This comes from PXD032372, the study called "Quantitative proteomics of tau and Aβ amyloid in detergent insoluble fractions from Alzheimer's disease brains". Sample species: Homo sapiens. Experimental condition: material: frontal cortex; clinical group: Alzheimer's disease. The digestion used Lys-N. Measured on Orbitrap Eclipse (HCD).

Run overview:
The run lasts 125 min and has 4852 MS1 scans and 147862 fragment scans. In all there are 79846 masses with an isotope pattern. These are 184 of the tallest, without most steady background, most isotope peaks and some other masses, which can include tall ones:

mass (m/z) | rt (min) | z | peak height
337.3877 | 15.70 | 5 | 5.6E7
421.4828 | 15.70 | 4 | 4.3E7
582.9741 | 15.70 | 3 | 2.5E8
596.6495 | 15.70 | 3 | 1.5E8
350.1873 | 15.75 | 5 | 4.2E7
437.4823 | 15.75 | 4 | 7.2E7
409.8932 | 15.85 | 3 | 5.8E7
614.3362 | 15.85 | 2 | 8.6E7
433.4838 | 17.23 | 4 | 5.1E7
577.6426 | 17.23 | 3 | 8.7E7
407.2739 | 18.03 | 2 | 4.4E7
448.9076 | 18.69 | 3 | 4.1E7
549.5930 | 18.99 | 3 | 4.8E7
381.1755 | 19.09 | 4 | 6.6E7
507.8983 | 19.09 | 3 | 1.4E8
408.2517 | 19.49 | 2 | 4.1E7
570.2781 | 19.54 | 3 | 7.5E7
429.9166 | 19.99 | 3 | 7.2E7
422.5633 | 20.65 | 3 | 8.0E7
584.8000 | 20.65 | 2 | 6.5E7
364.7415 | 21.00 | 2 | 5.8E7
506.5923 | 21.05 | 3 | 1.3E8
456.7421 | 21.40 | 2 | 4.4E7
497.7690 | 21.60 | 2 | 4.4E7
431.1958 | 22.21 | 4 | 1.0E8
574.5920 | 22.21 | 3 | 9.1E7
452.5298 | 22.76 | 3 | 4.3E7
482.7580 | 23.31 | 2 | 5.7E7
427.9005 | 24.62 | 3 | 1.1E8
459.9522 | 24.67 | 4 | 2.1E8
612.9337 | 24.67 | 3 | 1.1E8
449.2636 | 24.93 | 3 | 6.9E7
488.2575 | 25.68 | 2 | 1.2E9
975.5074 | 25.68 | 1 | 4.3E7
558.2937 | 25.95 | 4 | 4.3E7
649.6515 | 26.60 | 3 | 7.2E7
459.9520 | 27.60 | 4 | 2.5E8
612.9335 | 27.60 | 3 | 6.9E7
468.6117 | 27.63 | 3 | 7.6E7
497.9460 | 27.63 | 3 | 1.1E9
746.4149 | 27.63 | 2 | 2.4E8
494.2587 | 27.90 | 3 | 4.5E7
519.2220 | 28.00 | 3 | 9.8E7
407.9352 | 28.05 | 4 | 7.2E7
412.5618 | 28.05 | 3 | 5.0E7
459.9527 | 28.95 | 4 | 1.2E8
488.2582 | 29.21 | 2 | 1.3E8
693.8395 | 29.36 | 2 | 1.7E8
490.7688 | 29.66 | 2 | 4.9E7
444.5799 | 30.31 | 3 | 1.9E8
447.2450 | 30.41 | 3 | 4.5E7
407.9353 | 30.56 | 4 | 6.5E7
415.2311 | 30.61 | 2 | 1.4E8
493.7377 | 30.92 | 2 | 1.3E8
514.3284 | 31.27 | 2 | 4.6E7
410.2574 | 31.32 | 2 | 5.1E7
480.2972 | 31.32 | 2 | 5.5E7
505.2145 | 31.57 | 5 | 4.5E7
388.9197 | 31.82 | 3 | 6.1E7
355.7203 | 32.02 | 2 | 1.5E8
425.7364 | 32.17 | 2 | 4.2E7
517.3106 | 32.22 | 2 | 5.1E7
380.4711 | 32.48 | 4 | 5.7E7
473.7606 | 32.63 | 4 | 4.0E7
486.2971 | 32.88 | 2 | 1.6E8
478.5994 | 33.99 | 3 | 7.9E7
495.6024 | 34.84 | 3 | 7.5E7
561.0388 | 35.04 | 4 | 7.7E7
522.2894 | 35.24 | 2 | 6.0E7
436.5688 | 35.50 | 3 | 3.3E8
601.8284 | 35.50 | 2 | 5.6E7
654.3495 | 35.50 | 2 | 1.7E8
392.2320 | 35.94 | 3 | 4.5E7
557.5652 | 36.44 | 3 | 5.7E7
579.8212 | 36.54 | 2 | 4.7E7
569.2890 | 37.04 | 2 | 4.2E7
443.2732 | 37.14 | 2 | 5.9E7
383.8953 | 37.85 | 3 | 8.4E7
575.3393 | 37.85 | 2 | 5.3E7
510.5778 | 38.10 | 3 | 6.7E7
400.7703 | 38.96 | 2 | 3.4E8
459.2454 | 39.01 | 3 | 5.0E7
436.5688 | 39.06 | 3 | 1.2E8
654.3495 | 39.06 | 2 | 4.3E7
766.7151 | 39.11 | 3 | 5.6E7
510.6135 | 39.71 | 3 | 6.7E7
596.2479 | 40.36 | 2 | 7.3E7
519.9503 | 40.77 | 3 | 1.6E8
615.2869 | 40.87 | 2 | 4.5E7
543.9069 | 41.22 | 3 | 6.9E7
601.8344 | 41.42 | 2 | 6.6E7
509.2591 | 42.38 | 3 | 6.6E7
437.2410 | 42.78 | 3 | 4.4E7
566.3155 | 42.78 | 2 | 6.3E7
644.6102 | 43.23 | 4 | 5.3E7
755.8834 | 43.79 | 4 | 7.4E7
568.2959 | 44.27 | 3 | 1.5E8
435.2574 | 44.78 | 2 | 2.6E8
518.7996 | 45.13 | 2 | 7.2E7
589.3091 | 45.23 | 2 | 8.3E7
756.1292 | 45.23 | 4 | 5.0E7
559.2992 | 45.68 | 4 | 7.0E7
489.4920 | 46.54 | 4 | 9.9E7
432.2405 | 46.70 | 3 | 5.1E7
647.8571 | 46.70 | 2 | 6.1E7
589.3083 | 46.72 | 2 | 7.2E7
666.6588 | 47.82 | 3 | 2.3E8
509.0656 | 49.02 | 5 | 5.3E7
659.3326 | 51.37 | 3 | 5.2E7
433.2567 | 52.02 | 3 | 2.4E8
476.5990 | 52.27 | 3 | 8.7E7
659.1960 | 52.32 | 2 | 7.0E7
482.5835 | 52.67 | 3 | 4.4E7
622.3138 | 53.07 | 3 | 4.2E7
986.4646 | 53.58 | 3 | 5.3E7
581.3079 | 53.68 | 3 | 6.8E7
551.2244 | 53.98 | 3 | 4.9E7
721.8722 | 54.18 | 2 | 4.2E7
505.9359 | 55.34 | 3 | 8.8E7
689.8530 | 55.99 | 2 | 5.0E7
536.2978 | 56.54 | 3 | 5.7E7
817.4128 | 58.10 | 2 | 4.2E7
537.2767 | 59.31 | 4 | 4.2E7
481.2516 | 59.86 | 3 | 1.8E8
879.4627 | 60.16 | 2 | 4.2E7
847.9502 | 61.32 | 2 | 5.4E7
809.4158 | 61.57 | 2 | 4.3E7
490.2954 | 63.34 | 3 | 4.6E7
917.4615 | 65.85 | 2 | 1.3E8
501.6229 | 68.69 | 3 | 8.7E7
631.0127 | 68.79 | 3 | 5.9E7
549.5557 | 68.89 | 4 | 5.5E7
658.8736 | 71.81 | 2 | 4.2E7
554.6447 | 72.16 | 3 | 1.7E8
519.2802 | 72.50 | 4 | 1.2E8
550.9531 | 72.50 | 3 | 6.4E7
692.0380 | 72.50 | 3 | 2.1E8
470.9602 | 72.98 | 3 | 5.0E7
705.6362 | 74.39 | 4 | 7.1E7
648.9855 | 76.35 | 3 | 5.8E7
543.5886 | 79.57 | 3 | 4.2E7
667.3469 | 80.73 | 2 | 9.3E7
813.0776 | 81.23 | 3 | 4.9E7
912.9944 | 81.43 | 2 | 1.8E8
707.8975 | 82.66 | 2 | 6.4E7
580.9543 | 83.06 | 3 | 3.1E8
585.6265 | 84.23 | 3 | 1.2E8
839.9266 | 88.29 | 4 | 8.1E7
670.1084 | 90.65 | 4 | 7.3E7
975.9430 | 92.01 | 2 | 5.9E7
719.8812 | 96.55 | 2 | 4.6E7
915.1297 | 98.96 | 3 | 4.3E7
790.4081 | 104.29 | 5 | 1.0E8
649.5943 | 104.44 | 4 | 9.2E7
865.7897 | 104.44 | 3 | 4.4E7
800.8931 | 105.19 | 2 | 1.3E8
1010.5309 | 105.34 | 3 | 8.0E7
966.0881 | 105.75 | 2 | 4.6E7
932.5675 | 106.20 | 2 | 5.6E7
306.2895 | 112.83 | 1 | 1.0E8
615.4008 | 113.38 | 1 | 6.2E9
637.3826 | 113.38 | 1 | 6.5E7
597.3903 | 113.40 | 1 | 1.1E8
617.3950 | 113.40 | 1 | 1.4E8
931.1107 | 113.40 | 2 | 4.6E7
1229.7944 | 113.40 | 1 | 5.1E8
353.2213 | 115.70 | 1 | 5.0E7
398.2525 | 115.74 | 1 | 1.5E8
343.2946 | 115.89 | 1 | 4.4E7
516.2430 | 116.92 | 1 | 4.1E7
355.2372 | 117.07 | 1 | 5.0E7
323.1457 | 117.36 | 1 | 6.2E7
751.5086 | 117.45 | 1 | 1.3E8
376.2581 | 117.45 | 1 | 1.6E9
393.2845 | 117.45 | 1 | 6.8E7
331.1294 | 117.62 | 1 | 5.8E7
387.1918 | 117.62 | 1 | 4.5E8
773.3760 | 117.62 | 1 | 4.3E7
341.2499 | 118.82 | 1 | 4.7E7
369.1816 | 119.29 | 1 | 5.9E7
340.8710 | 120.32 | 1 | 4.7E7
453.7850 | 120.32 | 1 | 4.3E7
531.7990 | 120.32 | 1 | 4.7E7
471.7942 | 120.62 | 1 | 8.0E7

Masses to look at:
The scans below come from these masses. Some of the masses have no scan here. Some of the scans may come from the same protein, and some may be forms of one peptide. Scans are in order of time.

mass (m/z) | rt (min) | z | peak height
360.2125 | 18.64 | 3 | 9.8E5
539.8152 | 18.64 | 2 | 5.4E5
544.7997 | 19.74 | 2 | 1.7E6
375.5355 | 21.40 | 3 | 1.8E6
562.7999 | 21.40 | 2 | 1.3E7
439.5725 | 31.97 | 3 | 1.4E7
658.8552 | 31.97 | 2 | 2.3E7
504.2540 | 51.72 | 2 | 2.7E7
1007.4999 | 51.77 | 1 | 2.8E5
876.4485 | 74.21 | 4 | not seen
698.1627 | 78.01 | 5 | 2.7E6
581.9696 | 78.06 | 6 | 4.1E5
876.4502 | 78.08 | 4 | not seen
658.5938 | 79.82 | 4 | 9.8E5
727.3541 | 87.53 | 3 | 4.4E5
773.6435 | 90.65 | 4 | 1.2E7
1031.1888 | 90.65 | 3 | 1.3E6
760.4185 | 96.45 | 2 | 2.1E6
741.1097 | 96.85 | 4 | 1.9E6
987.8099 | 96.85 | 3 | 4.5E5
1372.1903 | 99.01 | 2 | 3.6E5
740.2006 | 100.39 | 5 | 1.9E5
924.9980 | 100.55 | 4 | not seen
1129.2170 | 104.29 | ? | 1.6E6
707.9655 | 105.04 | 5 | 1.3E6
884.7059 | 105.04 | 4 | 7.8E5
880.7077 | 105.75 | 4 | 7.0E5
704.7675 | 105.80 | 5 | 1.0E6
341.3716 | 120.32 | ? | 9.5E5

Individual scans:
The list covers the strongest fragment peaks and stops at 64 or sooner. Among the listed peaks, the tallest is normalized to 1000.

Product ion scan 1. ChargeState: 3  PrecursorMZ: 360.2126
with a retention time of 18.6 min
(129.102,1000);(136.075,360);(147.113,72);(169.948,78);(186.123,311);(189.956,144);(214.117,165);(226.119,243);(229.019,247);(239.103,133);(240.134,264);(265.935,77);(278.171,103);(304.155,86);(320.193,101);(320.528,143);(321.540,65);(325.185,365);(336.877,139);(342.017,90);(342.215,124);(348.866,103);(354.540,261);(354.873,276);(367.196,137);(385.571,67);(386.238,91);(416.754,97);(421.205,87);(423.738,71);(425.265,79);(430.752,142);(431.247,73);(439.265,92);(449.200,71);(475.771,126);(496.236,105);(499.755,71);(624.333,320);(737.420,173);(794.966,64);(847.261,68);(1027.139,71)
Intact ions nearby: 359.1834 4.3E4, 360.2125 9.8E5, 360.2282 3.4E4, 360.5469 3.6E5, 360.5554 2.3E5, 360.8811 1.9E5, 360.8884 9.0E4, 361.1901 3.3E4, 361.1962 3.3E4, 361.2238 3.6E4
Explained peaks:
| m/z | ion |
|---|---|
| 136.075 | imm Y |
| 226.119 | b2-NH3 |
| 239.103 | y2 |
| 304.155 | y5-NH3(2+) |
| 325.185 | b3-NH3 |
| 342.215 | b3 |
| 354.540 | parent-NH3(3+) |
| 354.873 | parent-NH3(3+) isotope |
| 367.196 | y3 |
| 386.238 | int KEK |
| 421.205 | int EKY |
| 475.771 | y8(2+) |
| 496.236 | y4 |
| 624.333 | y5 |
| 737.420 | y6 |
Best hit: KNVIKEKYG - 0.99
Protein: Alpha-enolase (ENO1, P06733)

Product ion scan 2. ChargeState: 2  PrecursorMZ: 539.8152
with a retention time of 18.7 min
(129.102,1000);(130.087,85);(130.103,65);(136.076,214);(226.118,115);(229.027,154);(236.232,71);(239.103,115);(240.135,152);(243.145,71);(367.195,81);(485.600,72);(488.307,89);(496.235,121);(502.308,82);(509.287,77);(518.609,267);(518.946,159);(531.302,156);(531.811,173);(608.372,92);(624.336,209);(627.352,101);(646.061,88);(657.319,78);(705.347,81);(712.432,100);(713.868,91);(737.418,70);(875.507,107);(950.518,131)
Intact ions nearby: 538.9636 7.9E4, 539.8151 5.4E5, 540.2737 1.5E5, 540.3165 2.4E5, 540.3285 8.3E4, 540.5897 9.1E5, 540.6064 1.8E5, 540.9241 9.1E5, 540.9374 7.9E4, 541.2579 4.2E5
Same neutral mass as scan 1, at another charge and at about the same time. Shared peaks include that scan's y2, y3, y4, y5 and y6.
Explained peaks:
| m/z | ion |
|---|---|
| 136.076 | imm Y |
| 226.118 | b2-NH3 |
| 239.103 | y2 |
| 243.145 | b2 |
| 367.195 | y3 |
| 496.235 | y4 |
| 502.308 | b8(2+) |
| 531.302 | parent-NH3(2+) |
| 624.336 | y5 |
| 712.432 | b6 |
| 737.418 | y6 |
| 950.518 | y8 |
Best hit: KNVIKEKYG - 0.99
Protein: Alpha-enolase (ENO1, P06733)

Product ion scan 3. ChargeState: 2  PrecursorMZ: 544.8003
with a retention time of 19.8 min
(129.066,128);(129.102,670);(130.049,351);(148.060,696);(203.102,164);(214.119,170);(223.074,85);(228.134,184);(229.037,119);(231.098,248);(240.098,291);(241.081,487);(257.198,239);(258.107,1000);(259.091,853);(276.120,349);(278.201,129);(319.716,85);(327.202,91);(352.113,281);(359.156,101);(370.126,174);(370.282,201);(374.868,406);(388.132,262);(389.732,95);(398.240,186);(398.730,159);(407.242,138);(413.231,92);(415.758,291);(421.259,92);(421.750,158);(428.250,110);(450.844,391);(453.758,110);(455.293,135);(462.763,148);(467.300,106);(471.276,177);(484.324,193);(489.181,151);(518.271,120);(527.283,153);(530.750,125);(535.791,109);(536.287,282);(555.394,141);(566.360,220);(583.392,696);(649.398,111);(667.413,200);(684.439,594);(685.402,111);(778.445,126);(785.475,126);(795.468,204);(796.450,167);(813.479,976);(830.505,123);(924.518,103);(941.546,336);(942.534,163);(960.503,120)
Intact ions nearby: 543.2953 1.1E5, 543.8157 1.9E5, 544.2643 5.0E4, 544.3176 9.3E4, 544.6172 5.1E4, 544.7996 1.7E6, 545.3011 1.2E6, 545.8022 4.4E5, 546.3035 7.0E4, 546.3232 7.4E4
Explained peaks:
| m/z | ion |
|---|---|
| 130.049 | y1-H2O |
| 148.060 | y1 |
| 203.102 | int TE-CO |
| 214.119 | int NV |
| 228.134 | int LN |
| 231.098 | int TE |
| 257.198 | b2 |
| 258.107 | y2-H2O |
| 259.091 | y2-NH3 |
| 276.120 | y2 |
| 327.202 | int LNV |
| 359.156 | int TEQ |
| 370.282 | b3 |
| 388.132 | y3-NH3 |
| 398.240 | b7-H2O(2+) |
| 398.730 | b7-NH3(2+) |
| 407.242 | b7(2+) |
| 428.250 | int LNVT |
| 462.763 | b8-NH3(2+) |
| 467.300 | b4-NH3 |
| 471.276 | b8(2+) |
| 484.324 | b4 |
| 489.181 | y4-NH3 |
| 535.791 | parent-H2O(2+) |
| 536.287 | parent-NH3(2+) |
| 555.394 | a5 |
| 566.360 | b5-NH3 |
| 583.392 | b5 |
| 667.413 | b6-NH3 |
| 684.439 | b6 |
| 795.468 | b7-H2O |
| 796.450 | b7-NH3 |
| 813.479 | b7 |
| 924.518 | b8-NH3 |
| 941.546 | b8 |
| 960.503 | y8 |
Best hit: KKLNVTEQE - 0.99
Protein: Alpha-enolase (ENO1, P06733)

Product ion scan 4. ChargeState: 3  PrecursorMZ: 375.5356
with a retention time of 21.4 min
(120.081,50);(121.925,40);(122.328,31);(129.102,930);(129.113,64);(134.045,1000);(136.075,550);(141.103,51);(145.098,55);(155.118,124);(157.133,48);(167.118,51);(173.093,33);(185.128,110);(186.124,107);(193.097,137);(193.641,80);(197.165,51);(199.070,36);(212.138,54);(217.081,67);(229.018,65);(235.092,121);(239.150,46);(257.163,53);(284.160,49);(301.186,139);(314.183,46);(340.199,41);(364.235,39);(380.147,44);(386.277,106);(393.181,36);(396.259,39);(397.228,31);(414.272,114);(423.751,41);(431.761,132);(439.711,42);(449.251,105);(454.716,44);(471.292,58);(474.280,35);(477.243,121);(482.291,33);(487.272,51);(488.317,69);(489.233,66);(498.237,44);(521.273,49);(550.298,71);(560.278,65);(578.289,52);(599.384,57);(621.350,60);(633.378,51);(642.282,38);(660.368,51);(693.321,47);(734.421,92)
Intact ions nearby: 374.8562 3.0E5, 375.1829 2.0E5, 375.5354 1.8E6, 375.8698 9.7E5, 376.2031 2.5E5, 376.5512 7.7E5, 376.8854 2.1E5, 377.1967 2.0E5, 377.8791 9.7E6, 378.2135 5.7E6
Explained peaks:
| m/z | ion |
|---|---|
| 134.045 | y1 |
| 136.075 | imm Y |
| 212.138 | b2-H2O |
| 217.081 | y2-H2O |
| 235.092 | y2 |
| 257.163 | int GKA |
| 284.160 | b3-NH3 |
| 301.186 | b3 |
| 314.183 | int GKAG |
| 380.147 | y3-H2O |
| 386.277 | a4 |
| 396.259 | b4-H2O |
| 414.272 | b4 |
| 439.711 | y9-NH3(2+) |
| 471.292 | b5 |
| 487.272 | b10-H2O(2+) |
| 599.384 | b6 |
| 693.321 | y7-H2O |
Best hit: KTAIGKAGYTD - 0.99
Protein: Alpha-enolase (ENO1, P06733)

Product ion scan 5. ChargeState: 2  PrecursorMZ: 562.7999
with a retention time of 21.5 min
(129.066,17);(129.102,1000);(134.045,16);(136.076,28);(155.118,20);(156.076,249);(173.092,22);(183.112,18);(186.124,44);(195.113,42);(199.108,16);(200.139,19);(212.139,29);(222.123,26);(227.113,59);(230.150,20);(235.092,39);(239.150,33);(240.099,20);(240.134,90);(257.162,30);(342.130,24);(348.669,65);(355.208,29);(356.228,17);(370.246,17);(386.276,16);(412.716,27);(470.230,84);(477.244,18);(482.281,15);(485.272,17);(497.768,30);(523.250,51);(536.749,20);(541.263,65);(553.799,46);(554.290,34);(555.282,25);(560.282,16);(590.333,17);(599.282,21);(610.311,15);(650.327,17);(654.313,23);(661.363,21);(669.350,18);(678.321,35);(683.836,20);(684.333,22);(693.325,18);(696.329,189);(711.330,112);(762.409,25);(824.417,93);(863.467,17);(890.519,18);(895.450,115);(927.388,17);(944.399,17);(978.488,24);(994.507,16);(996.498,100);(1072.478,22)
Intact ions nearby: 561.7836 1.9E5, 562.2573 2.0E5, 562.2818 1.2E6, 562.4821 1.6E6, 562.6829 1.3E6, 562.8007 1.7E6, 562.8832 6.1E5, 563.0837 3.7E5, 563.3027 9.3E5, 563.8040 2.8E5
Explained peaks:
| m/z | ion |
|---|---|
| 134.045 | y1 |
| 136.076 | imm Y |
| 212.139 | b2-H2O |
| 230.150 | b2 |
| 235.092 | y2 |
| 257.162 | int GKA |
| 370.246 | int AIGK |
| 412.716 | y8(2+) |
| 553.799 | parent-H2O(2+) |
| 554.290 | parent-NH3(2+) |
| 654.313 | y6 |
| 693.325 | y7-H2O |
| 711.330 | y7 |
| 824.417 | y8 |
| 890.519 | b9 |
| 895.450 | y9 |
| 978.488 | y10-H2O |
| 996.498 | y10 |
Best hit: KTAIGKAGYTD - 0.99
Protein: Alpha-enolase (ENO1, P06733)

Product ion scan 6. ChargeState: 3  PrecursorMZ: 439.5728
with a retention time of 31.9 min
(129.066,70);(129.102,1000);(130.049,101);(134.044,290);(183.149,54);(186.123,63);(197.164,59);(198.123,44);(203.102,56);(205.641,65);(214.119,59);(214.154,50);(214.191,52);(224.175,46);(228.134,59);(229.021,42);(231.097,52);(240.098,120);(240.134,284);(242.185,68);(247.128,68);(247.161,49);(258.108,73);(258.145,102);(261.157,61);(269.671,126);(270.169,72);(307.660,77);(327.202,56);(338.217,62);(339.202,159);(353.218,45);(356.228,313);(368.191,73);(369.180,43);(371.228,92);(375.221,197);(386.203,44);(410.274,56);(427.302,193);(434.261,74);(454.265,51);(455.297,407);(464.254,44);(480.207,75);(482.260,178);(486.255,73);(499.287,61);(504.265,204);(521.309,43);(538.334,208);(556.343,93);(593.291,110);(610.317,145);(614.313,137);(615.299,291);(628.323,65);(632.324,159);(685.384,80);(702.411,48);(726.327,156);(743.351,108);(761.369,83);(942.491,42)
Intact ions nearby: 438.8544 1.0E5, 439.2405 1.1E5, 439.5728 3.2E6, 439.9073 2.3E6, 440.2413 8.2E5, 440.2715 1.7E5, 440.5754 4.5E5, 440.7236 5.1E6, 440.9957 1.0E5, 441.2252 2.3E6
Explained peaks:
| m/z | ion |
|---|---|
| 134.044 | y1 |
| 186.123 | int NV-CO |
| 203.102 | int TE-CO |
| 214.119 | int NV |
| 214.191 | a2 |
| 224.175 | b2-H2O |
| 228.134 | int LN |
| 231.097 | int TE |
| 240.098 | int EQ-H2O |
| 240.134 | int EK-H2O |
| 242.185 | b2 |
| 247.128 | y2 |
| 258.108 | int EQ |
| 258.145 | int EK |
| 269.671 | b5-H2O(2+) |
| 307.660 | y5-H2O(2+) |
| 327.202 | int LNV |
| 338.217 | b3-H2O |
| 339.202 | b3-NH3 |
| 353.218 | int EKI-H2O |
| 356.228 | b3 |
| 368.191 | int QEK-H2O |
| 371.228 | int EKI |
| 375.221 | y3 |
| 386.203 | int QEK |
| 427.302 | a4 |
| 455.297 | b4 |
| 486.255 | y4-H2O |
| 499.287 | int QEKI |
| 504.265 | y4 |
| 538.334 | b5-H2O |
| 556.343 | b5 |
| 614.313 | y5-H2O |
| 615.299 | y5-NH3 |
| 632.324 | y5 |
| 685.384 | b6 |
| 743.351 | y6-H2O |
| 761.369 | y6 |
| 942.491 | b8 |
Best hit: KLNVTEQEKID - 0.99
Protein: Alpha-enolase (ENO1, P06733)

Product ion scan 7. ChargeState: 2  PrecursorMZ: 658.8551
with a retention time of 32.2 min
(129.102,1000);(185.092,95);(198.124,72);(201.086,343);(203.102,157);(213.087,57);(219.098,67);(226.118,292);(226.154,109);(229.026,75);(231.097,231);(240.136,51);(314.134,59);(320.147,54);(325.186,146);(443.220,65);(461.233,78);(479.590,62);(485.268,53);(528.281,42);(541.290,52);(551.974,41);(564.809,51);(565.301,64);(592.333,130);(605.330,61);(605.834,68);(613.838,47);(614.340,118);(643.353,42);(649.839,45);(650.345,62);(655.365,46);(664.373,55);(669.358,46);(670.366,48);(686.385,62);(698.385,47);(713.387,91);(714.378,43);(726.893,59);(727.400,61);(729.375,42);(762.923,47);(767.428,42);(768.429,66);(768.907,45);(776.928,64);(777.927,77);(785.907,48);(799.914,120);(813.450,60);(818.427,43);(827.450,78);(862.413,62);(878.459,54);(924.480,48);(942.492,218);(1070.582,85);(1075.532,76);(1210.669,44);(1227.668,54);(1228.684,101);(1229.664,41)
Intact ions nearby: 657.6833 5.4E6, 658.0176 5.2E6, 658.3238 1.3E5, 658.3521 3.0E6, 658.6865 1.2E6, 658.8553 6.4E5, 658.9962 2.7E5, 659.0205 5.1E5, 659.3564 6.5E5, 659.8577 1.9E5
Explained peaks:
| m/z | ion |
|---|---|
| 592.333 | b10(2+) |
| 649.839 | parent-H2O(2+) |
| 650.345 | parent-NH3(2+) |
| 813.450 | b7 |
| 862.413 | y7 |
| 924.480 | b8-H2O |
| 942.492 | b8 |
| 1070.582 | b9 |
| 1075.532 | y9 |
Best hit: KLNVTEQEKID - 0.90
Protein: Alpha-enolase (ENO1, P06733)

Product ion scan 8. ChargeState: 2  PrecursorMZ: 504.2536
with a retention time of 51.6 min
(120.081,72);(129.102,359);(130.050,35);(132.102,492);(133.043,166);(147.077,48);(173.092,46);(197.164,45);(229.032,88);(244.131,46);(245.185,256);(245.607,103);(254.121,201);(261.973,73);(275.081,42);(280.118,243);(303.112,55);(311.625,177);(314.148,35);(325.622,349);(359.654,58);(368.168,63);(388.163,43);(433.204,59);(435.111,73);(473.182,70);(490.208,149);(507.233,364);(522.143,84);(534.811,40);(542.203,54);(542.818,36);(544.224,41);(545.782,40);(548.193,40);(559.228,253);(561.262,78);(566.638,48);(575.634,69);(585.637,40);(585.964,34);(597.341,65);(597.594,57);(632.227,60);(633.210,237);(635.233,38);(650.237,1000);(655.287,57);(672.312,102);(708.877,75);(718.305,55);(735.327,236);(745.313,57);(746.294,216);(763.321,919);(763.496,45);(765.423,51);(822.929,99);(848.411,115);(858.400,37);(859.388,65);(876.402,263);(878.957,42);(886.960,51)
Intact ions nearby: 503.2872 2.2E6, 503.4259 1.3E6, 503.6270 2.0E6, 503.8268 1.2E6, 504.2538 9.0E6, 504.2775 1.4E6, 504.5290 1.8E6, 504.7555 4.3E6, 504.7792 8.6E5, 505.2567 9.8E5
Explained peaks:
| m/z | ion |
|---|---|
| 132.102 | y1 |
| 133.043 | imm C(cam) |
| 245.185 | y2 |
| 245.607 | b4(2+) |
| 275.081 | int C(cam)N |
| 325.622 | b5(2+) |
| 388.163 | int NC(cam)L |
| 435.111 | int C(cam)NC(cam) |
| 473.182 | b4-NH3 |
| 490.208 | b4 |
| 522.143 | int SC(cam)NC(cam) |
| 548.193 | int C(cam)NC(cam)L |
| 632.227 | b5-H2O |
| 633.210 | b5-NH3 |
| 650.237 | b5 |
| 735.327 | a6 |
| 745.313 | b6-H2O |
| 746.294 | b6-NH3 |
| 763.321 | b6 |
| 848.411 | a7 |
| 858.400 | b7-H2O |
| 876.402 | b7 |
Best hit: KSC(cam)NC(cam)LLL - 0.99
Protein: Alpha-enolase (ENO1, P06733)

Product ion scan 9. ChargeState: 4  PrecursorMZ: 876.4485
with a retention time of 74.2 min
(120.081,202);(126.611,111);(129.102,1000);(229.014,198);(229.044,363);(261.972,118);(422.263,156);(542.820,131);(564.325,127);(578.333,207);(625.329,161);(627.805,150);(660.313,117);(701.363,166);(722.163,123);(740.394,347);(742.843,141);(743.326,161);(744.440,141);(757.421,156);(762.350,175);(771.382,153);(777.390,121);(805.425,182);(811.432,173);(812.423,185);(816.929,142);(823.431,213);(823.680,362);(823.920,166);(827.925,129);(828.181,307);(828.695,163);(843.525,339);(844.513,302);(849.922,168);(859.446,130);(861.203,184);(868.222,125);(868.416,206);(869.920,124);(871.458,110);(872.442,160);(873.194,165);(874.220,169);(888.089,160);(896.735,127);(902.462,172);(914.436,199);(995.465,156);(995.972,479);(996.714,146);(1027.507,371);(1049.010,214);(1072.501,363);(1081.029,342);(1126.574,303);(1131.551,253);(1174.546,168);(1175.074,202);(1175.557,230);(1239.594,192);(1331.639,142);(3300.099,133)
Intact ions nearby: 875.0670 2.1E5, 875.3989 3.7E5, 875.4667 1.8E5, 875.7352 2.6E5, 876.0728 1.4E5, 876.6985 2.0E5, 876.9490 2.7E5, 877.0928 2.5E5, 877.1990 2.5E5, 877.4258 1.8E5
Explained peaks:
| m/z | ion |
|---|---|
| 120.081 | imm F |
| 422.263 | b8(2+) |
| 542.820 | b11(2+) |
| 578.333 | b12(2+) |
| 744.440 | b7 |
| 757.421 | b16(2+) |
| 771.382 | y6 |
| 843.525 | b8 |
| 995.465 | y16(2+) |
| 1174.546 | y20(2+) |
Best hit: KGLFRAAVPSGASTGIYEALELRDNDKTRYM(ox)G - 0.60 or anything else - 0.40
Protein: Alpha-enolase (ENO1, P06733), if the peptide is right

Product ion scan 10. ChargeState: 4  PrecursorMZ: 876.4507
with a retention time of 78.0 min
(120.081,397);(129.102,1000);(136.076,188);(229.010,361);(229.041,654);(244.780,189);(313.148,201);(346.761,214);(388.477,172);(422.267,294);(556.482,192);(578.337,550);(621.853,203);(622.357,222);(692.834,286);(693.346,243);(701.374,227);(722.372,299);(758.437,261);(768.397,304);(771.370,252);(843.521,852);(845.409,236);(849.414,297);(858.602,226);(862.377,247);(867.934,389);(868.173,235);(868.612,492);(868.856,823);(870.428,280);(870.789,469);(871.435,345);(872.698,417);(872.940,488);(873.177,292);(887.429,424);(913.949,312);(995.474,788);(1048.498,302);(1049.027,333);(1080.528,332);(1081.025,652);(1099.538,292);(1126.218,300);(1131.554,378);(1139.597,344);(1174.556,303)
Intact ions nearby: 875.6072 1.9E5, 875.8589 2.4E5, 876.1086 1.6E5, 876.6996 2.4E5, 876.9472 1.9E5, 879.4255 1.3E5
Explained peaks:
| m/z | ion |
|---|---|
| 120.081 | imm F |
| 136.076 | imm Y |
| 422.267 | b8(2+) |
| 578.337 | b12(2+) |
| 621.853 | b13(2+) |
| 622.357 | b13(2+) isotope |
| 692.834 | y11(2+) |
| 771.370 | y6 |
| 843.521 | b8 |
| 849.414 | y14(2+) |
| 887.429 | y24(3+) |
| 913.949 | y15(2+) |
| 995.474 | y16(2+) |
| 1080.528 | y18(2+) |
| 1081.025 | y18(2+) isotope |
| 1174.556 | y20(2+) |
Best hit: KGLFRAAVPSGASTGIYEALELRDNDKTRYM(ox)G - 0.90
Protein: Alpha-enolase (ENO1, P06733)

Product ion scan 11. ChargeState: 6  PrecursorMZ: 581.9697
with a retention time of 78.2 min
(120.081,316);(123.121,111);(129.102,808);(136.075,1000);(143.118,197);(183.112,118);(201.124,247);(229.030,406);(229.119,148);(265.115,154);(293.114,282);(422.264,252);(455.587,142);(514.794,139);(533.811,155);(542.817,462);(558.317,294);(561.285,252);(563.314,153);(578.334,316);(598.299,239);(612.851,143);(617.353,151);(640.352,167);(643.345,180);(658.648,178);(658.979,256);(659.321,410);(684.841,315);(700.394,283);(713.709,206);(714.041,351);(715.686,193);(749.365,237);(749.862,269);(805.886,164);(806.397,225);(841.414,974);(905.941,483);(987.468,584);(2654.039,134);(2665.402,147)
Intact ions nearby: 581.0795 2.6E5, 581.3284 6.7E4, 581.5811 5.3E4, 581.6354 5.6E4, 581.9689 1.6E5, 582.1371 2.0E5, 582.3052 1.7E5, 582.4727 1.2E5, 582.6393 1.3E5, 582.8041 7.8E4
Relative to scan 10, this peptide measures about 16.00 Da lighter. Shared peaks include that scan's b8(2+) and b12(2+). Moved by the same mass, divided by the ion's charge: scan 10's y11(2+) to 684.841, y14(2+) to 841.414, y15(2+) to 905.941, y16(2+) to 987.468.
Explained peaks:
| m/z | ion |
|---|---|
| 120.081 | imm F |
| 136.075 | imm Y |
| 293.114 | int YE |
| 422.264 | b8(2+) |
| 533.811 | b11-H2O(2+) |
| 542.817 | b11(2+) |
| 561.285 | y14(3+) |
| 578.334 | b12(2+) |
| 612.851 | b13-H2O(2+) |
| 658.648 | y16(3+) |
| 658.979 | y16(3+) isotope |
| 684.841 | y11(2+) |
| 749.365 | y12(2+) |
| 749.862 | y12(2+) isotope |
| 805.886 | y13(2+) |
| 841.414 | y14(2+) |
| 905.941 | y15(2+) |
| 987.468 | y16(2+) |
Best hit: KGLFRAAVPSGASTGIYEALELRDNDKTRYMG - 0.90
Protein: Alpha-enolase (ENO1, P06733)

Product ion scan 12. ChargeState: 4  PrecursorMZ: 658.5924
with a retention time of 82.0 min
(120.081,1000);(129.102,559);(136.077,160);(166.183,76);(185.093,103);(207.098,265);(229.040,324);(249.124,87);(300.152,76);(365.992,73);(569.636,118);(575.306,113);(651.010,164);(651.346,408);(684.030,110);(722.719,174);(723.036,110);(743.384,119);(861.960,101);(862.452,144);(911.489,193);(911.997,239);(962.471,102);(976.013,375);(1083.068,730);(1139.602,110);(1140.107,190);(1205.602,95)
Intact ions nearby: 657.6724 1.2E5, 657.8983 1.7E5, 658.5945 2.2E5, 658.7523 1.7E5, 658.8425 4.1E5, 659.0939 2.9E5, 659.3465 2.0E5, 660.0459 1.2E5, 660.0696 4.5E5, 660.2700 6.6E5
Explained peaks:
| m/z | ion |
|---|---|
| 120.081 | imm F |
| 207.098 | y2 |
| 249.124 | int FT |
| 651.010 | b17(3+) |
| 684.030 | b18(3+) |
| 861.960 | b15(2+) |
| 911.489 | b16(2+) |
| 911.997 | b16(2+) isotope |
| 976.013 | b17(2+) |
| 1083.068 | b19(2+) |
| 1139.602 | b20(2+) |
| 1140.107 | b20(2+) isotope |
Best hit: KIHAREIFDSRGNPTVEVDLFTS - 0.90
Protein: Alpha-enolase (ENO1, P06733)

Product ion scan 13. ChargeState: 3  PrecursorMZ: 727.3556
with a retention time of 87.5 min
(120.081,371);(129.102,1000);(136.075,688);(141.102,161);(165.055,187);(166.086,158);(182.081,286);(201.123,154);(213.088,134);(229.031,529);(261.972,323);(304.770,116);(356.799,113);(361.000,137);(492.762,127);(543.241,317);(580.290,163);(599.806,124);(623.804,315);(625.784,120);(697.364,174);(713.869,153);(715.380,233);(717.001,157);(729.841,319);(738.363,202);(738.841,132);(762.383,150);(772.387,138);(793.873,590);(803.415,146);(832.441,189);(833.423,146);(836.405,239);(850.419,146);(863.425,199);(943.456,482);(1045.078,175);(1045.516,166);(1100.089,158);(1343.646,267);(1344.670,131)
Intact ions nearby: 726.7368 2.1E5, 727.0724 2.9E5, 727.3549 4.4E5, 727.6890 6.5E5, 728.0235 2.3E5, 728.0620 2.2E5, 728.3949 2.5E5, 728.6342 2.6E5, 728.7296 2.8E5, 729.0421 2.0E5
Explained peaks:
| m/z | ion |
|---|---|
| 136.075 | imm Y |
| 182.081 | y1 |
| 543.241 | b5 |
| 580.290 | b10(2+) |
| 623.804 | b11(2+) |
| 729.841 | b13(2+) |
| 762.383 | y13-NH3(2+) |
| 793.873 | b14(2+) |
| 850.419 | b15(2+) |
| 943.456 | b17(2+) |
| 1343.646 | b12 |
Best hit: KSPDDPSRYISPDQLADLY - 0.99
Protein: Alpha-enolase (ENO1, P06733)

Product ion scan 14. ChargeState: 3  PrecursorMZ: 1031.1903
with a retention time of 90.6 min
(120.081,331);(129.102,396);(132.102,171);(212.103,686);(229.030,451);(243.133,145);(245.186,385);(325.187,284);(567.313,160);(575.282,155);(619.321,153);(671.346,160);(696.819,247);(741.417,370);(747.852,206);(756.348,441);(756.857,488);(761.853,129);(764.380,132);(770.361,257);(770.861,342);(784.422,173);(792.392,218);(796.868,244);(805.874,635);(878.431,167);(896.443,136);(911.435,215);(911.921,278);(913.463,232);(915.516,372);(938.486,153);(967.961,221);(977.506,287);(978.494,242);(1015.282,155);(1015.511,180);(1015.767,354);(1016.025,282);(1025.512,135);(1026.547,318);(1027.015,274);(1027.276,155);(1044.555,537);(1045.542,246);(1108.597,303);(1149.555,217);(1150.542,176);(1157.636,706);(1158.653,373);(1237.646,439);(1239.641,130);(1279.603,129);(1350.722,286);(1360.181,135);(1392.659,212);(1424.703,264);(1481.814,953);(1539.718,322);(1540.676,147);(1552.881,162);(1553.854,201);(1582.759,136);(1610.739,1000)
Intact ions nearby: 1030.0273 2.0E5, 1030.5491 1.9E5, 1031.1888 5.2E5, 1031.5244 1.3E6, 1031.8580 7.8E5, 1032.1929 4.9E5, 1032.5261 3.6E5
Explained peaks:
| m/z | ion |
|---|---|
| 120.081 | imm F |
| 132.102 | y1 |
| 212.103 | int PN |
| 243.133 | int LE |
| 245.186 | y2 |
| 325.187 | int PNI |
| 567.313 | int PNILE |
| 575.282 | b11(2+) |
| 696.819 | b14(2+) |
| 741.417 | y13(2+) |
| 761.853 | b15-NH3(2+) |
| 764.380 | b7 |
| 770.361 | b15(2+) |
| 770.861 | b15(2+) isotope |
| 796.868 | b16-H2O(2+) |
| 805.874 | b16(2+) |
| 878.431 | b8 |
| 911.435 | b18(2+) |
| 915.516 | y8 |
| 967.961 | b19(2+) |
| 977.506 | b9 |
| 1015.511 | b20-H2O(2+) |
| 1025.512 | parent-NH3(3+) |
| 1026.547 | y9-H2O |
| 1044.555 | y9 |
| 1149.555 | b11 |
| 1157.636 | y10 |
| 1392.659 | b14 |
| 1481.814 | y13 |
| 1539.718 | b15 |
| 1552.881 | y14 |
| 1610.739 | b16 |
Best hit: KYGKDATNVGDEGGFAPNILENKEGLELL - 0.90
Protein: Alpha-enolase (ENO1, P06733)

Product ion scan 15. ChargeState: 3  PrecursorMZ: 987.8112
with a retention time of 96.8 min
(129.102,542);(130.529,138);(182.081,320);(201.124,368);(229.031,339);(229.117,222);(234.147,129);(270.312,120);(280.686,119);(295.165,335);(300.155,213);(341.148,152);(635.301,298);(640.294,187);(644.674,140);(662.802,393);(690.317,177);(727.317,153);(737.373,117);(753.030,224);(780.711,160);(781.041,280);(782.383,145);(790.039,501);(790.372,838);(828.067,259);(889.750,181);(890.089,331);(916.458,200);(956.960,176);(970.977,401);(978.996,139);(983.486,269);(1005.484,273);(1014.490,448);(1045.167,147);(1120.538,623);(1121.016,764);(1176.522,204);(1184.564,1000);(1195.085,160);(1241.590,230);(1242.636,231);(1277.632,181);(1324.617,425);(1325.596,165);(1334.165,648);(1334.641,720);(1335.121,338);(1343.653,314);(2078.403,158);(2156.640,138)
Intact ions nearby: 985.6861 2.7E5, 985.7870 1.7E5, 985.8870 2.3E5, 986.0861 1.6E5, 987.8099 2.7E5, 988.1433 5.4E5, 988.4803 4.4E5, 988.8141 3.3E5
Compared with scan 13, the neutral mass is about 781.37 Da heavier. Shared peaks include that scan's y1. Moved by the same mass, divided by the ion's charge: scan 13's b5 to 1324.617 (b11 here), b10(2+) to 970.977 (b16(2+) here), b11(2+) to 1014.490 (b17(2+) here), b13(2+) to 1120.538 (b19(2+) here), b14(2+) to 1184.564 (b20(2+) here).
Explained peaks:
| m/z | ion |
|---|---|
| 182.081 | y1 |
| 295.165 | y2 |
| 300.155 | int LAD |
| 341.148 | int PDQ |
| 635.301 | b5 |
| 640.294 | int PDQLAD |
| 662.802 | b11(2+) |
| 782.383 | b6 |
| 916.458 | y8-H2O |
| 970.977 | b16(2+) |
| 1005.484 | b17-H2O(2+) |
| 1014.490 | b17(2+) |
| 1120.538 | b19(2+) |
| 1184.564 | b20(2+) |
| 1324.617 | b11 |
| 1325.596 | b23-NH3(2+) |
Best hit: KYDLDFKSPDDPSRYISPDQLADLY - 0.90
Protein: Alpha-enolase (ENO1, P06733)

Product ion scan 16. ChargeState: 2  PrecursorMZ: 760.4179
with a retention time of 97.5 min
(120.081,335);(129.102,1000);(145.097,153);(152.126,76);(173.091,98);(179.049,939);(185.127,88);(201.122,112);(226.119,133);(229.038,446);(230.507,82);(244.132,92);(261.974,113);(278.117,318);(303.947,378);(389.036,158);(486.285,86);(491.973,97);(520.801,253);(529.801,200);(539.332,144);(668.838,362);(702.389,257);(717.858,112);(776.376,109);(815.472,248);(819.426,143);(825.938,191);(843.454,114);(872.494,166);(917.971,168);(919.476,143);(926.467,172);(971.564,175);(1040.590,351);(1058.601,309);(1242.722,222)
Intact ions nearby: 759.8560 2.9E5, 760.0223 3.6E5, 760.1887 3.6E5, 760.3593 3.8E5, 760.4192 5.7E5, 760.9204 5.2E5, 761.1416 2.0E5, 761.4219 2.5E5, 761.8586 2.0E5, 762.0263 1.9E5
Explained peaks:
| m/z | ion |
|---|---|
| 120.081 | imm F |
| 179.049 | y1 |
| 185.127 | int AI |
| 201.122 | int SL |
| 278.117 | y2 |
| 486.285 | b10(2+) |
| 520.801 | b11-H2O(2+) |
| 529.801 | b11(2+) |
| 702.389 | b7 |
| 815.472 | b8 |
| 872.494 | b9 |
| 971.564 | b10 |
| 1040.590 | b11-H2O |
| 1058.601 | b11 |
| 1242.722 | b13 |
Best hit: KFGANAILGVSLAVC(cam) - 0.99
Protein: Alpha-enolase (ENO1, P06733) (or a close relative)

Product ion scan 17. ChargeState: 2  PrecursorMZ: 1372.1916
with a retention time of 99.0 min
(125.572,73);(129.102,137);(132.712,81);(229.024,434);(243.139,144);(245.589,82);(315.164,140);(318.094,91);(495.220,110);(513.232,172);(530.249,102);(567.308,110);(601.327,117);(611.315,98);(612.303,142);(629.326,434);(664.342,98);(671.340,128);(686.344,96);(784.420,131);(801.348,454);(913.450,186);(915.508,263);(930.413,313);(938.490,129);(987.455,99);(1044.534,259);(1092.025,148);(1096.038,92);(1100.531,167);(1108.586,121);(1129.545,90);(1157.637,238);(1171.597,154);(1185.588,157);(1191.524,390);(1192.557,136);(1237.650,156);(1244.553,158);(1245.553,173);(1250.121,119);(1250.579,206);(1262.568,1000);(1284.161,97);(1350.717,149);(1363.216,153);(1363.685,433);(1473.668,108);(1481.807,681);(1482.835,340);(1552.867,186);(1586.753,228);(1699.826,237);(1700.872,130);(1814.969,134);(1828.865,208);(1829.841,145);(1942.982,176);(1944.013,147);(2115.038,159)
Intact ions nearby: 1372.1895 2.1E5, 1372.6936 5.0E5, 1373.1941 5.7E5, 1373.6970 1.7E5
Relative to scan 14, the neutral mass is about 348.18 Da lighter. Shared peaks include that scan's y8, y10, y13 and y14. Moved by the same mass: scan 14's b8 to 530.249 (b5 here), b9 to 629.326 (b6 here), b15 to 1191.524 (b12 here), b16 to 1262.568 (b13 here).
Explained peaks:
| m/z | ion |
|---|---|
| 315.164 | b3 |
| 513.232 | b5-NH3 |
| 530.249 | b5 |
| 567.308 | int PNILE |
| 601.327 | a6 |
| 611.315 | b6-H2O |
| 612.303 | b6-NH3 |
| 629.326 | b6 |
| 686.344 | b7 |
| 915.508 | y8 |
| 930.413 | b9 |
| 987.455 | b10 |
| 1092.025 | b21-NH3(2+) |
| 1100.531 | b21(2+) |
| 1157.637 | y10 |
| 1185.588 | b23(2+) |
| 1191.524 | b12 |
| 1244.553 | b13-H2O |
| 1245.553 | b13-NH3 |
| 1250.121 | b24(2+) |
| 1262.568 | b13 |
| 1363.685 | parent-NH3(2+) |
| 1473.668 | b15 |
| 1481.807 | y13 |
| 1552.867 | y14 |
| 1586.753 | b16 |
| 1699.826 | b17 |
| 1828.865 | b18 |
| 1942.982 | y18 |
| 2115.038 | y20 |
Best hit: KDATNVGDEGGFAPNILENKEGLELL - 0.99
Protein: Alpha-enolase (ENO1, P06733)

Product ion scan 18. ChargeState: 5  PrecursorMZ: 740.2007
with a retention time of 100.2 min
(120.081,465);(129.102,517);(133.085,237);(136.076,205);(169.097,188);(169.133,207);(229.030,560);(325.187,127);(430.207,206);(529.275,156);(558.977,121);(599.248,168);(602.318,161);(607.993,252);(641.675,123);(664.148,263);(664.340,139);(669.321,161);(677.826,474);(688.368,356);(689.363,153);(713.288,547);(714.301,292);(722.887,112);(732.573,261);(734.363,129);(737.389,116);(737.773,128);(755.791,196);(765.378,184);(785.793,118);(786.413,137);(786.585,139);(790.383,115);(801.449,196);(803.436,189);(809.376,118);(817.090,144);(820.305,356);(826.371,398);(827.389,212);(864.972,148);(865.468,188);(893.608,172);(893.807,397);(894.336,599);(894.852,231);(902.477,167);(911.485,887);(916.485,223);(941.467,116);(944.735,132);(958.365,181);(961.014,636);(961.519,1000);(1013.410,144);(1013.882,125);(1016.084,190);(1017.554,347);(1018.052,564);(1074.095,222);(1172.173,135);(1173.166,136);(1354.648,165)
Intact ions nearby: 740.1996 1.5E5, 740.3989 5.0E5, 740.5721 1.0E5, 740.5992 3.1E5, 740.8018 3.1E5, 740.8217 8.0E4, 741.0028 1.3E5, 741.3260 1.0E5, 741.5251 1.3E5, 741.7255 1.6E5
Explained peaks:
| m/z | ion |
|---|---|
| 120.081 | imm F |
| 136.076 | imm Y |
| 169.097 | b2-NH3 |
| 430.207 | int PAFN |
| 529.275 | int PAFNV |
| 599.248 | y7 |
| 607.993 | b17(3+) |
| 669.321 | y14-NH3(2+) |
| 677.826 | y14(2+) |
| 713.288 | y8 |
| 803.436 | b15(2+) |
| 826.371 | y9 |
| 902.477 | b17-H2O(2+) |
| 911.485 | b17(2+) |
| 961.014 | b18(2+) |
| 961.519 | b18(2+) isotope |
| 1013.882 | y30(3+) |
| 1017.554 | b19(2+) |
| 1018.052 | b19(2+) isotope |
| 1074.095 | b20(2+) |
| 1172.173 | b22(2+) |
| 1354.648 | y14 |
Best hit: KGVPLYRHIADLAGNSEVILPVPAFNVINGGSHAGN - 0.90
Protein: Alpha-enolase (ENO1, P06733)

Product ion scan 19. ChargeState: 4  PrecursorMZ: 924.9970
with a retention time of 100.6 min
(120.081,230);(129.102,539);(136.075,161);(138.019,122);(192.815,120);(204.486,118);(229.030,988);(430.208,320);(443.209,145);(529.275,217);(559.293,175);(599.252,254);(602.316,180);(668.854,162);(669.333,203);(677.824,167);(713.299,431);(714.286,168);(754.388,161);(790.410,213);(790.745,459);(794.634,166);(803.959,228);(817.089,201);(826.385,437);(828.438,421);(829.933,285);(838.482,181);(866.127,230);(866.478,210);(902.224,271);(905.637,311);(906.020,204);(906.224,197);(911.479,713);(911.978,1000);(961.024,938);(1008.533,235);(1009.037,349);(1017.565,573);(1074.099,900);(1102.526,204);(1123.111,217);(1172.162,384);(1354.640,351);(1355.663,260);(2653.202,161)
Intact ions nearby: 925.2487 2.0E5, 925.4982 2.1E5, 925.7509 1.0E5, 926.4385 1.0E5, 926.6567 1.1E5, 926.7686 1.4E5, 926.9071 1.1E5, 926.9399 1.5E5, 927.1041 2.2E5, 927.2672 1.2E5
The same neutral mass as scan 18, in a different charge state and at about the same time. Shared peaks include that scan's b19(2+), b20(2+), b22(2+), y7, y8, y9, y14 and y14(2+).
Explained peaks:
| m/z | ion |
|---|---|
| 120.081 | imm F |
| 136.075 | imm Y |
| 430.208 | int PAFN |
| 529.275 | int PAFNV |
| 599.252 | y7 |
| 677.824 | y14(2+) |
| 713.299 | y8 |
| 826.385 | y9 |
| 911.479 | b17(2+) |
| 911.978 | b17(2+) isotope |
| 961.024 | b18(2+) |
| 1009.037 | b19-NH3(2+) |
| 1017.565 | b19(2+) |
| 1074.099 | b20(2+) |
| 1172.162 | b22(2+) |
| 1354.640 | y14 |
Best hit: KGVPLYRHIADLAGNSEVILPVPAFNVINGGSHAGN - 0.60 or anything else - 0.40
Protein: Alpha-enolase (ENO1, P06733), if the peptide is right

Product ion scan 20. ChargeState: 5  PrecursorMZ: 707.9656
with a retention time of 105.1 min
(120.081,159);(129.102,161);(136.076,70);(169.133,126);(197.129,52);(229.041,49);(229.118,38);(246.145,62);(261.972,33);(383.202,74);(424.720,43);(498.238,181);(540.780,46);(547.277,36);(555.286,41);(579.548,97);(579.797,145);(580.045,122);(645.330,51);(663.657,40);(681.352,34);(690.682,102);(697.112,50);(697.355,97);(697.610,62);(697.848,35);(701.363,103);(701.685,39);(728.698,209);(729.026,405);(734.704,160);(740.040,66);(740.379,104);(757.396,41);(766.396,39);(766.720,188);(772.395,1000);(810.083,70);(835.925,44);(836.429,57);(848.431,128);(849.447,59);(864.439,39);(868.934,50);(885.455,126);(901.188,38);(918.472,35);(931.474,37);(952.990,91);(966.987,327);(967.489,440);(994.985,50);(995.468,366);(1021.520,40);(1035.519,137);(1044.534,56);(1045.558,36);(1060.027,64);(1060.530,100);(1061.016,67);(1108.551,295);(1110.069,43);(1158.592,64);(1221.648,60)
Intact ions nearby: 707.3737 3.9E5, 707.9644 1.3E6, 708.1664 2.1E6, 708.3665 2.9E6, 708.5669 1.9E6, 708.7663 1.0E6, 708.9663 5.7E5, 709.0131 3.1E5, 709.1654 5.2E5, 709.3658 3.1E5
Explained peaks:
| m/z | ion |
|---|---|
| 120.081 | imm F |
| 136.076 | imm Y |
| 229.118 | y2-NH3 |
| 246.145 | y2 |
| 383.202 | y3 |
| 424.720 | b7(2+) |
| 498.238 | b8(2+) |
| 645.330 | y5 |
| 701.363 | b6 |
| 740.040 | y20(3+) |
| 740.379 | y20(3+) isotope |
| 772.395 | y21(3+) |
| 810.083 | y22(3+) |
| 848.431 | b7 |
| 931.474 | b8-CH4SO |
| 995.468 | b8 |
| 1060.027 | y19(2+) |
| 1060.530 | y19(2+) isotope |
| 1108.551 | b9 |
| 1221.648 | b10 |
Best hit: KLAMQEFM(ox)ILPVGAANFREAMRIGAEVYHNL - 0.90
Protein: Alpha-enolase (ENO1, P06733)

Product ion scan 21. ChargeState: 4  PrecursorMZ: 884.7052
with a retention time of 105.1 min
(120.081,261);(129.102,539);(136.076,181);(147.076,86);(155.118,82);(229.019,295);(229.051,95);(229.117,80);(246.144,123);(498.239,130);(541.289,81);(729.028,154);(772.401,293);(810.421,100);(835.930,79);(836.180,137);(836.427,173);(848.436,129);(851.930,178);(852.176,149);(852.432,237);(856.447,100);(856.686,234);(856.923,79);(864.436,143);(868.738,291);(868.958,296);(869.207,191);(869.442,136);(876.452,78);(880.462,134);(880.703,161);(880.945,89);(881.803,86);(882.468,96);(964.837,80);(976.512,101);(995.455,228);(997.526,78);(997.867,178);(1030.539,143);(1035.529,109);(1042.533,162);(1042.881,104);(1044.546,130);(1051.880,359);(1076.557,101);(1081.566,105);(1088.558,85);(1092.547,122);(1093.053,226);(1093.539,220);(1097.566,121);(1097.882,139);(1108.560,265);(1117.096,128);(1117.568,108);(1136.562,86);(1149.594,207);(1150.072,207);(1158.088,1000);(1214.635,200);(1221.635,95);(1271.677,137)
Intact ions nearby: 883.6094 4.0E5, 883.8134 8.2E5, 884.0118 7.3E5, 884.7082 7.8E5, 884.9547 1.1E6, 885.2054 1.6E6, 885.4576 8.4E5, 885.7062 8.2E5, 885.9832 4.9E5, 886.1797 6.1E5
The same neutral mass as scan 20, at another charge and at about the same time. The peaks in common include scan 20's b7, b8, b8(2+), b9, b10, y2 and y21(3+).
Explained peaks:
| m/z | ion |
|---|---|
| 120.081 | imm F |
| 136.076 | imm Y |
| 229.117 | y2-NH3 |
| 246.144 | y2 |
| 498.239 | b8(2+) |
| 772.401 | y21(3+) |
| 848.436 | b7 |
| 880.462 | parent-NH3(4+) |
| 995.455 | b8 |
| 997.526 | b27(3+) |
| 997.867 | b27(3+) isotope |
| 1051.880 | b28(3+) |
| 1097.566 | b29(3+) |
| 1108.560 | b9 |
| 1117.568 | b20(2+) |
| 1136.562 | y30(3+) |
| 1149.594 | y21-NH3(2+) |
| 1158.088 | y21(2+) |
| 1214.635 | y22(2+) |
| 1221.635 | b10 |
Best hit: KLAMQEFM(ox)ILPVGAANFREAMRIGAEVYHNL - 0.55 or KLAM(ox)QEFMILPVGAANFREAMRIGAEVYHNL - 0.35
The peaks do not settle the modification site.
Protein: Alpha-enolase (ENO1, P06733)

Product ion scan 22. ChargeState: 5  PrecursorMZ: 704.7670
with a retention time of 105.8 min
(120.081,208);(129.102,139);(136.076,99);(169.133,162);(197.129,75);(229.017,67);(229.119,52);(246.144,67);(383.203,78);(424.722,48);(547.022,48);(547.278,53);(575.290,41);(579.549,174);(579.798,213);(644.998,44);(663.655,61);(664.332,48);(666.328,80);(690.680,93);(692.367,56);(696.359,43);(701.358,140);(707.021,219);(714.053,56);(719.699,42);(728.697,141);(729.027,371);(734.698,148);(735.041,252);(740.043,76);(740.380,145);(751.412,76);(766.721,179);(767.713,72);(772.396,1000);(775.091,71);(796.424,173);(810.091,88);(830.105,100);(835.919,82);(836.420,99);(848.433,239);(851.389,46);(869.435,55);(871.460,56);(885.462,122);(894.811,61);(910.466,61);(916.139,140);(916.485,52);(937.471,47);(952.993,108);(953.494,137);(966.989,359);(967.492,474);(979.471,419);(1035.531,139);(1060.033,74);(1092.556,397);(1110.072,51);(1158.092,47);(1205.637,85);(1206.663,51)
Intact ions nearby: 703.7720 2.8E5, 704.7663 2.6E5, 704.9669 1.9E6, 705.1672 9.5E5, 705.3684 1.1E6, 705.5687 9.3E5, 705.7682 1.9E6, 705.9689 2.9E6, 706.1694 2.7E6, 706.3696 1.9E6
Compared with scan 20, the neutral mass is about 15.99 Da lighter. Recurring here: that scan's b6, b7, b7(2+), y2, y3, y19(2+), y21(3+) and y22(3+). Moved by the same mass: scan 20's b8 to 979.471, b9 to 1092.556, b10 to 1205.637.
Explained peaks:
| m/z | ion |
|---|---|
| 120.081 | imm F |
| 136.076 | imm Y |
| 169.133 | int PV-CO |
| 197.129 | int PV |
| 229.119 | y2-NH3 |
| 246.144 | y2 |
| 383.203 | y3 |
| 424.722 | b7(2+) |
| 664.332 | y17(3+) |
| 692.367 | b12-H2O(2+) |
| 701.358 | b6 |
| 707.021 | y19(3+) |
| 740.043 | b20(3+) |
| 740.380 | b20(3+) isotope |
| 772.396 | y21(3+) |
| 810.091 | y22(3+) |
| 848.433 | b7 |
| 916.139 | b25(3+) |
| 979.471 | b8 |
| 1060.033 | y19(2+) |
| 1092.556 | b9 |
| 1158.092 | y21(2+) |
| 1205.637 | b10 |
Best hit: KLAMQEFMILPVGAANFREAMRIGAEVYHNL - 0.90
Protein: Alpha-enolase (ENO1, P06733)

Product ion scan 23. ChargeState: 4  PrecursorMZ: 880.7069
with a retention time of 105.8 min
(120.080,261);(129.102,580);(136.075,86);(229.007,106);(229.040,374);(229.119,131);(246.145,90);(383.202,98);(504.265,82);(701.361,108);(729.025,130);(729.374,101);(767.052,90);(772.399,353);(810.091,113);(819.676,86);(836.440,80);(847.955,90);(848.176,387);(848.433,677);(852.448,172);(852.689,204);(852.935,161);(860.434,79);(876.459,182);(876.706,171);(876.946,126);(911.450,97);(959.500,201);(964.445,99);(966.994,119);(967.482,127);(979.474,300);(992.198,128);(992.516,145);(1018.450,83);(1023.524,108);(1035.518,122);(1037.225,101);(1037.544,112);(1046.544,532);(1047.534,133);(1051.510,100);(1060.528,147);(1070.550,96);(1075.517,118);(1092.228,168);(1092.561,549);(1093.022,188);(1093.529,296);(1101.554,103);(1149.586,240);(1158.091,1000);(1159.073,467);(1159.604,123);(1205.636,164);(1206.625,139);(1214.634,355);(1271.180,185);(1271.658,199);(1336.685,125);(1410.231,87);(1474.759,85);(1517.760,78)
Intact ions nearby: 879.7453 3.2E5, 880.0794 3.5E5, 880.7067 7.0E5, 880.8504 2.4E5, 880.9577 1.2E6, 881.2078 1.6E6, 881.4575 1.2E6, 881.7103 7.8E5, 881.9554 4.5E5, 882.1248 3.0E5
Same neutral mass as scan 22, at another charge and at about the same time. The peaks in common include scan 22's b8, b9, b10, y2, y3, y21(2+), y21(3+) and y22(3+).
Explained peaks:
| m/z | ion |
|---|---|
| 120.080 | imm F |
| 136.075 | imm Y |
| 229.119 | y2-NH3 |
| 246.145 | y2 |
| 383.202 | y3 |
| 701.361 | b6 |
| 772.399 | y21(3+) |
| 810.091 | y22(3+) |
| 848.433 | b7 |
| 876.459 | parent-NH3(4+) |
| 876.706 | parent-NH3(4+) isotope |
| 979.474 | b8 |
| 992.198 | b27(3+) |
| 1046.544 | b28(3+) |
| 1051.510 | y19-NH3(2+) |
| 1092.228 | b29(3+) |
| 1092.561 | b9 |
| 1149.586 | y21-NH3(2+) |
| 1158.091 | y21(2+) |
| 1205.636 | b10 |
| 1214.634 | y22(2+) |
| 1271.180 | y23(2+) |
| 1336.685 | y24(2+) |
| 1410.231 | y25(2+) |
| 1474.759 | y26(2+) |
Best hit: KLAMQEFMILPVGAANFREAMRIGAEVYHNL - 0.90
Protein: Alpha-enolase (ENO1, P06733)

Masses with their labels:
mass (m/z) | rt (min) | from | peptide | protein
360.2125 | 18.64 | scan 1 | KNVIKEKYG | ENO1
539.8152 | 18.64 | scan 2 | KNVIKEKYG | ENO1
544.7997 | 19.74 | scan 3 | KKLNVTEQE | ENO1
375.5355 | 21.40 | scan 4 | KTAIGKAGYTD | ENO1
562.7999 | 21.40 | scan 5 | KTAIGKAGYTD | ENO1
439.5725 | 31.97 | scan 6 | KLNVTEQEKID | ENO1
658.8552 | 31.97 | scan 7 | KLNVTEQEKID | ENO1
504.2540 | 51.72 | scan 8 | KSC(cam)NC(cam)LLL | ENO1
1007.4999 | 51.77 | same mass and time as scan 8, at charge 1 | KSC(cam)NC(cam)LLL | ENO1
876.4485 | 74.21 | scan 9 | KGLFRAAVPSGASTGIYEALELRDNDKTRYM(ox)G (uncertain) | ENO1, if the peptide is right
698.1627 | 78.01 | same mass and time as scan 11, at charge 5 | KGLFRAAVPSGASTGIYEALELRDNDKTRYMG | ENO1
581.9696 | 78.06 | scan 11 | KGLFRAAVPSGASTGIYEALELRDNDKTRYMG | ENO1
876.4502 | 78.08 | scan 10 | KGLFRAAVPSGASTGIYEALELRDNDKTRYM(ox)G | ENO1
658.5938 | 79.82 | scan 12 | KIHAREIFDSRGNPTVEVDLFTS | ENO1
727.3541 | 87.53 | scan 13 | KSPDDPSRYISPDQLADLY | ENO1
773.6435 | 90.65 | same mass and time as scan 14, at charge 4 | KYGKDATNVGDEGGFAPNILENKEGLELL | ENO1
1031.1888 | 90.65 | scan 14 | KYGKDATNVGDEGGFAPNILENKEGLELL | ENO1
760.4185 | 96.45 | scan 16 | KFGANAILGVSLAVC(cam) | ENO1 (or a close relative)
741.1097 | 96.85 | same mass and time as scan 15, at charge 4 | KYDLDFKSPDDPSRYISPDQLADLY | ENO1
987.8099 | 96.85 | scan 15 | KYDLDFKSPDDPSRYISPDQLADLY | ENO1
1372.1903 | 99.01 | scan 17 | KDATNVGDEGGFAPNILENKEGLELL | ENO1
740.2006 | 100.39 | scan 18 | KGVPLYRHIADLAGNSEVILPVPAFNVINGGSHAGN | ENO1
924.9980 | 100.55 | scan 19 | KGVPLYRHIADLAGNSEVILPVPAFNVINGGSHAGN (uncertain) | ENO1, if the peptide is right
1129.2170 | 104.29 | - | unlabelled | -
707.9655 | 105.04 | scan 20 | KLAMQEFM(ox)ILPVGAANFREAMRIGAEVYHNL | ENO1
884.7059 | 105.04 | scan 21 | KLAMQEFM(ox)ILPVGAANFREAMRIGAEVYHNL (site uncertain) | ENO1
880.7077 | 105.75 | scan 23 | KLAMQEFMILPVGAANFREAMRIGAEVYHNL | ENO1
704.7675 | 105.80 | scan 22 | KLAMQEFMILPVGAANFREAMRIGAEVYHNL | ENO1
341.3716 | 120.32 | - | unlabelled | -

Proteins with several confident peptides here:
- Scans 1, 2, 3, 4, 5, 6, 7, 8, 10, 11, 12, 13, 14, 15, 16, 17, 18, 20, 21, 22 and 23: 14 peptides of Alpha-enolase (ENO1, P06733). These scans cover residues 5-59, 80-91, 105-119, 126-238, 256-280 and 335-342 of its 434 residues. 1 of the peptides could also come from a close relative. Scans 9 and 19 may belong here too.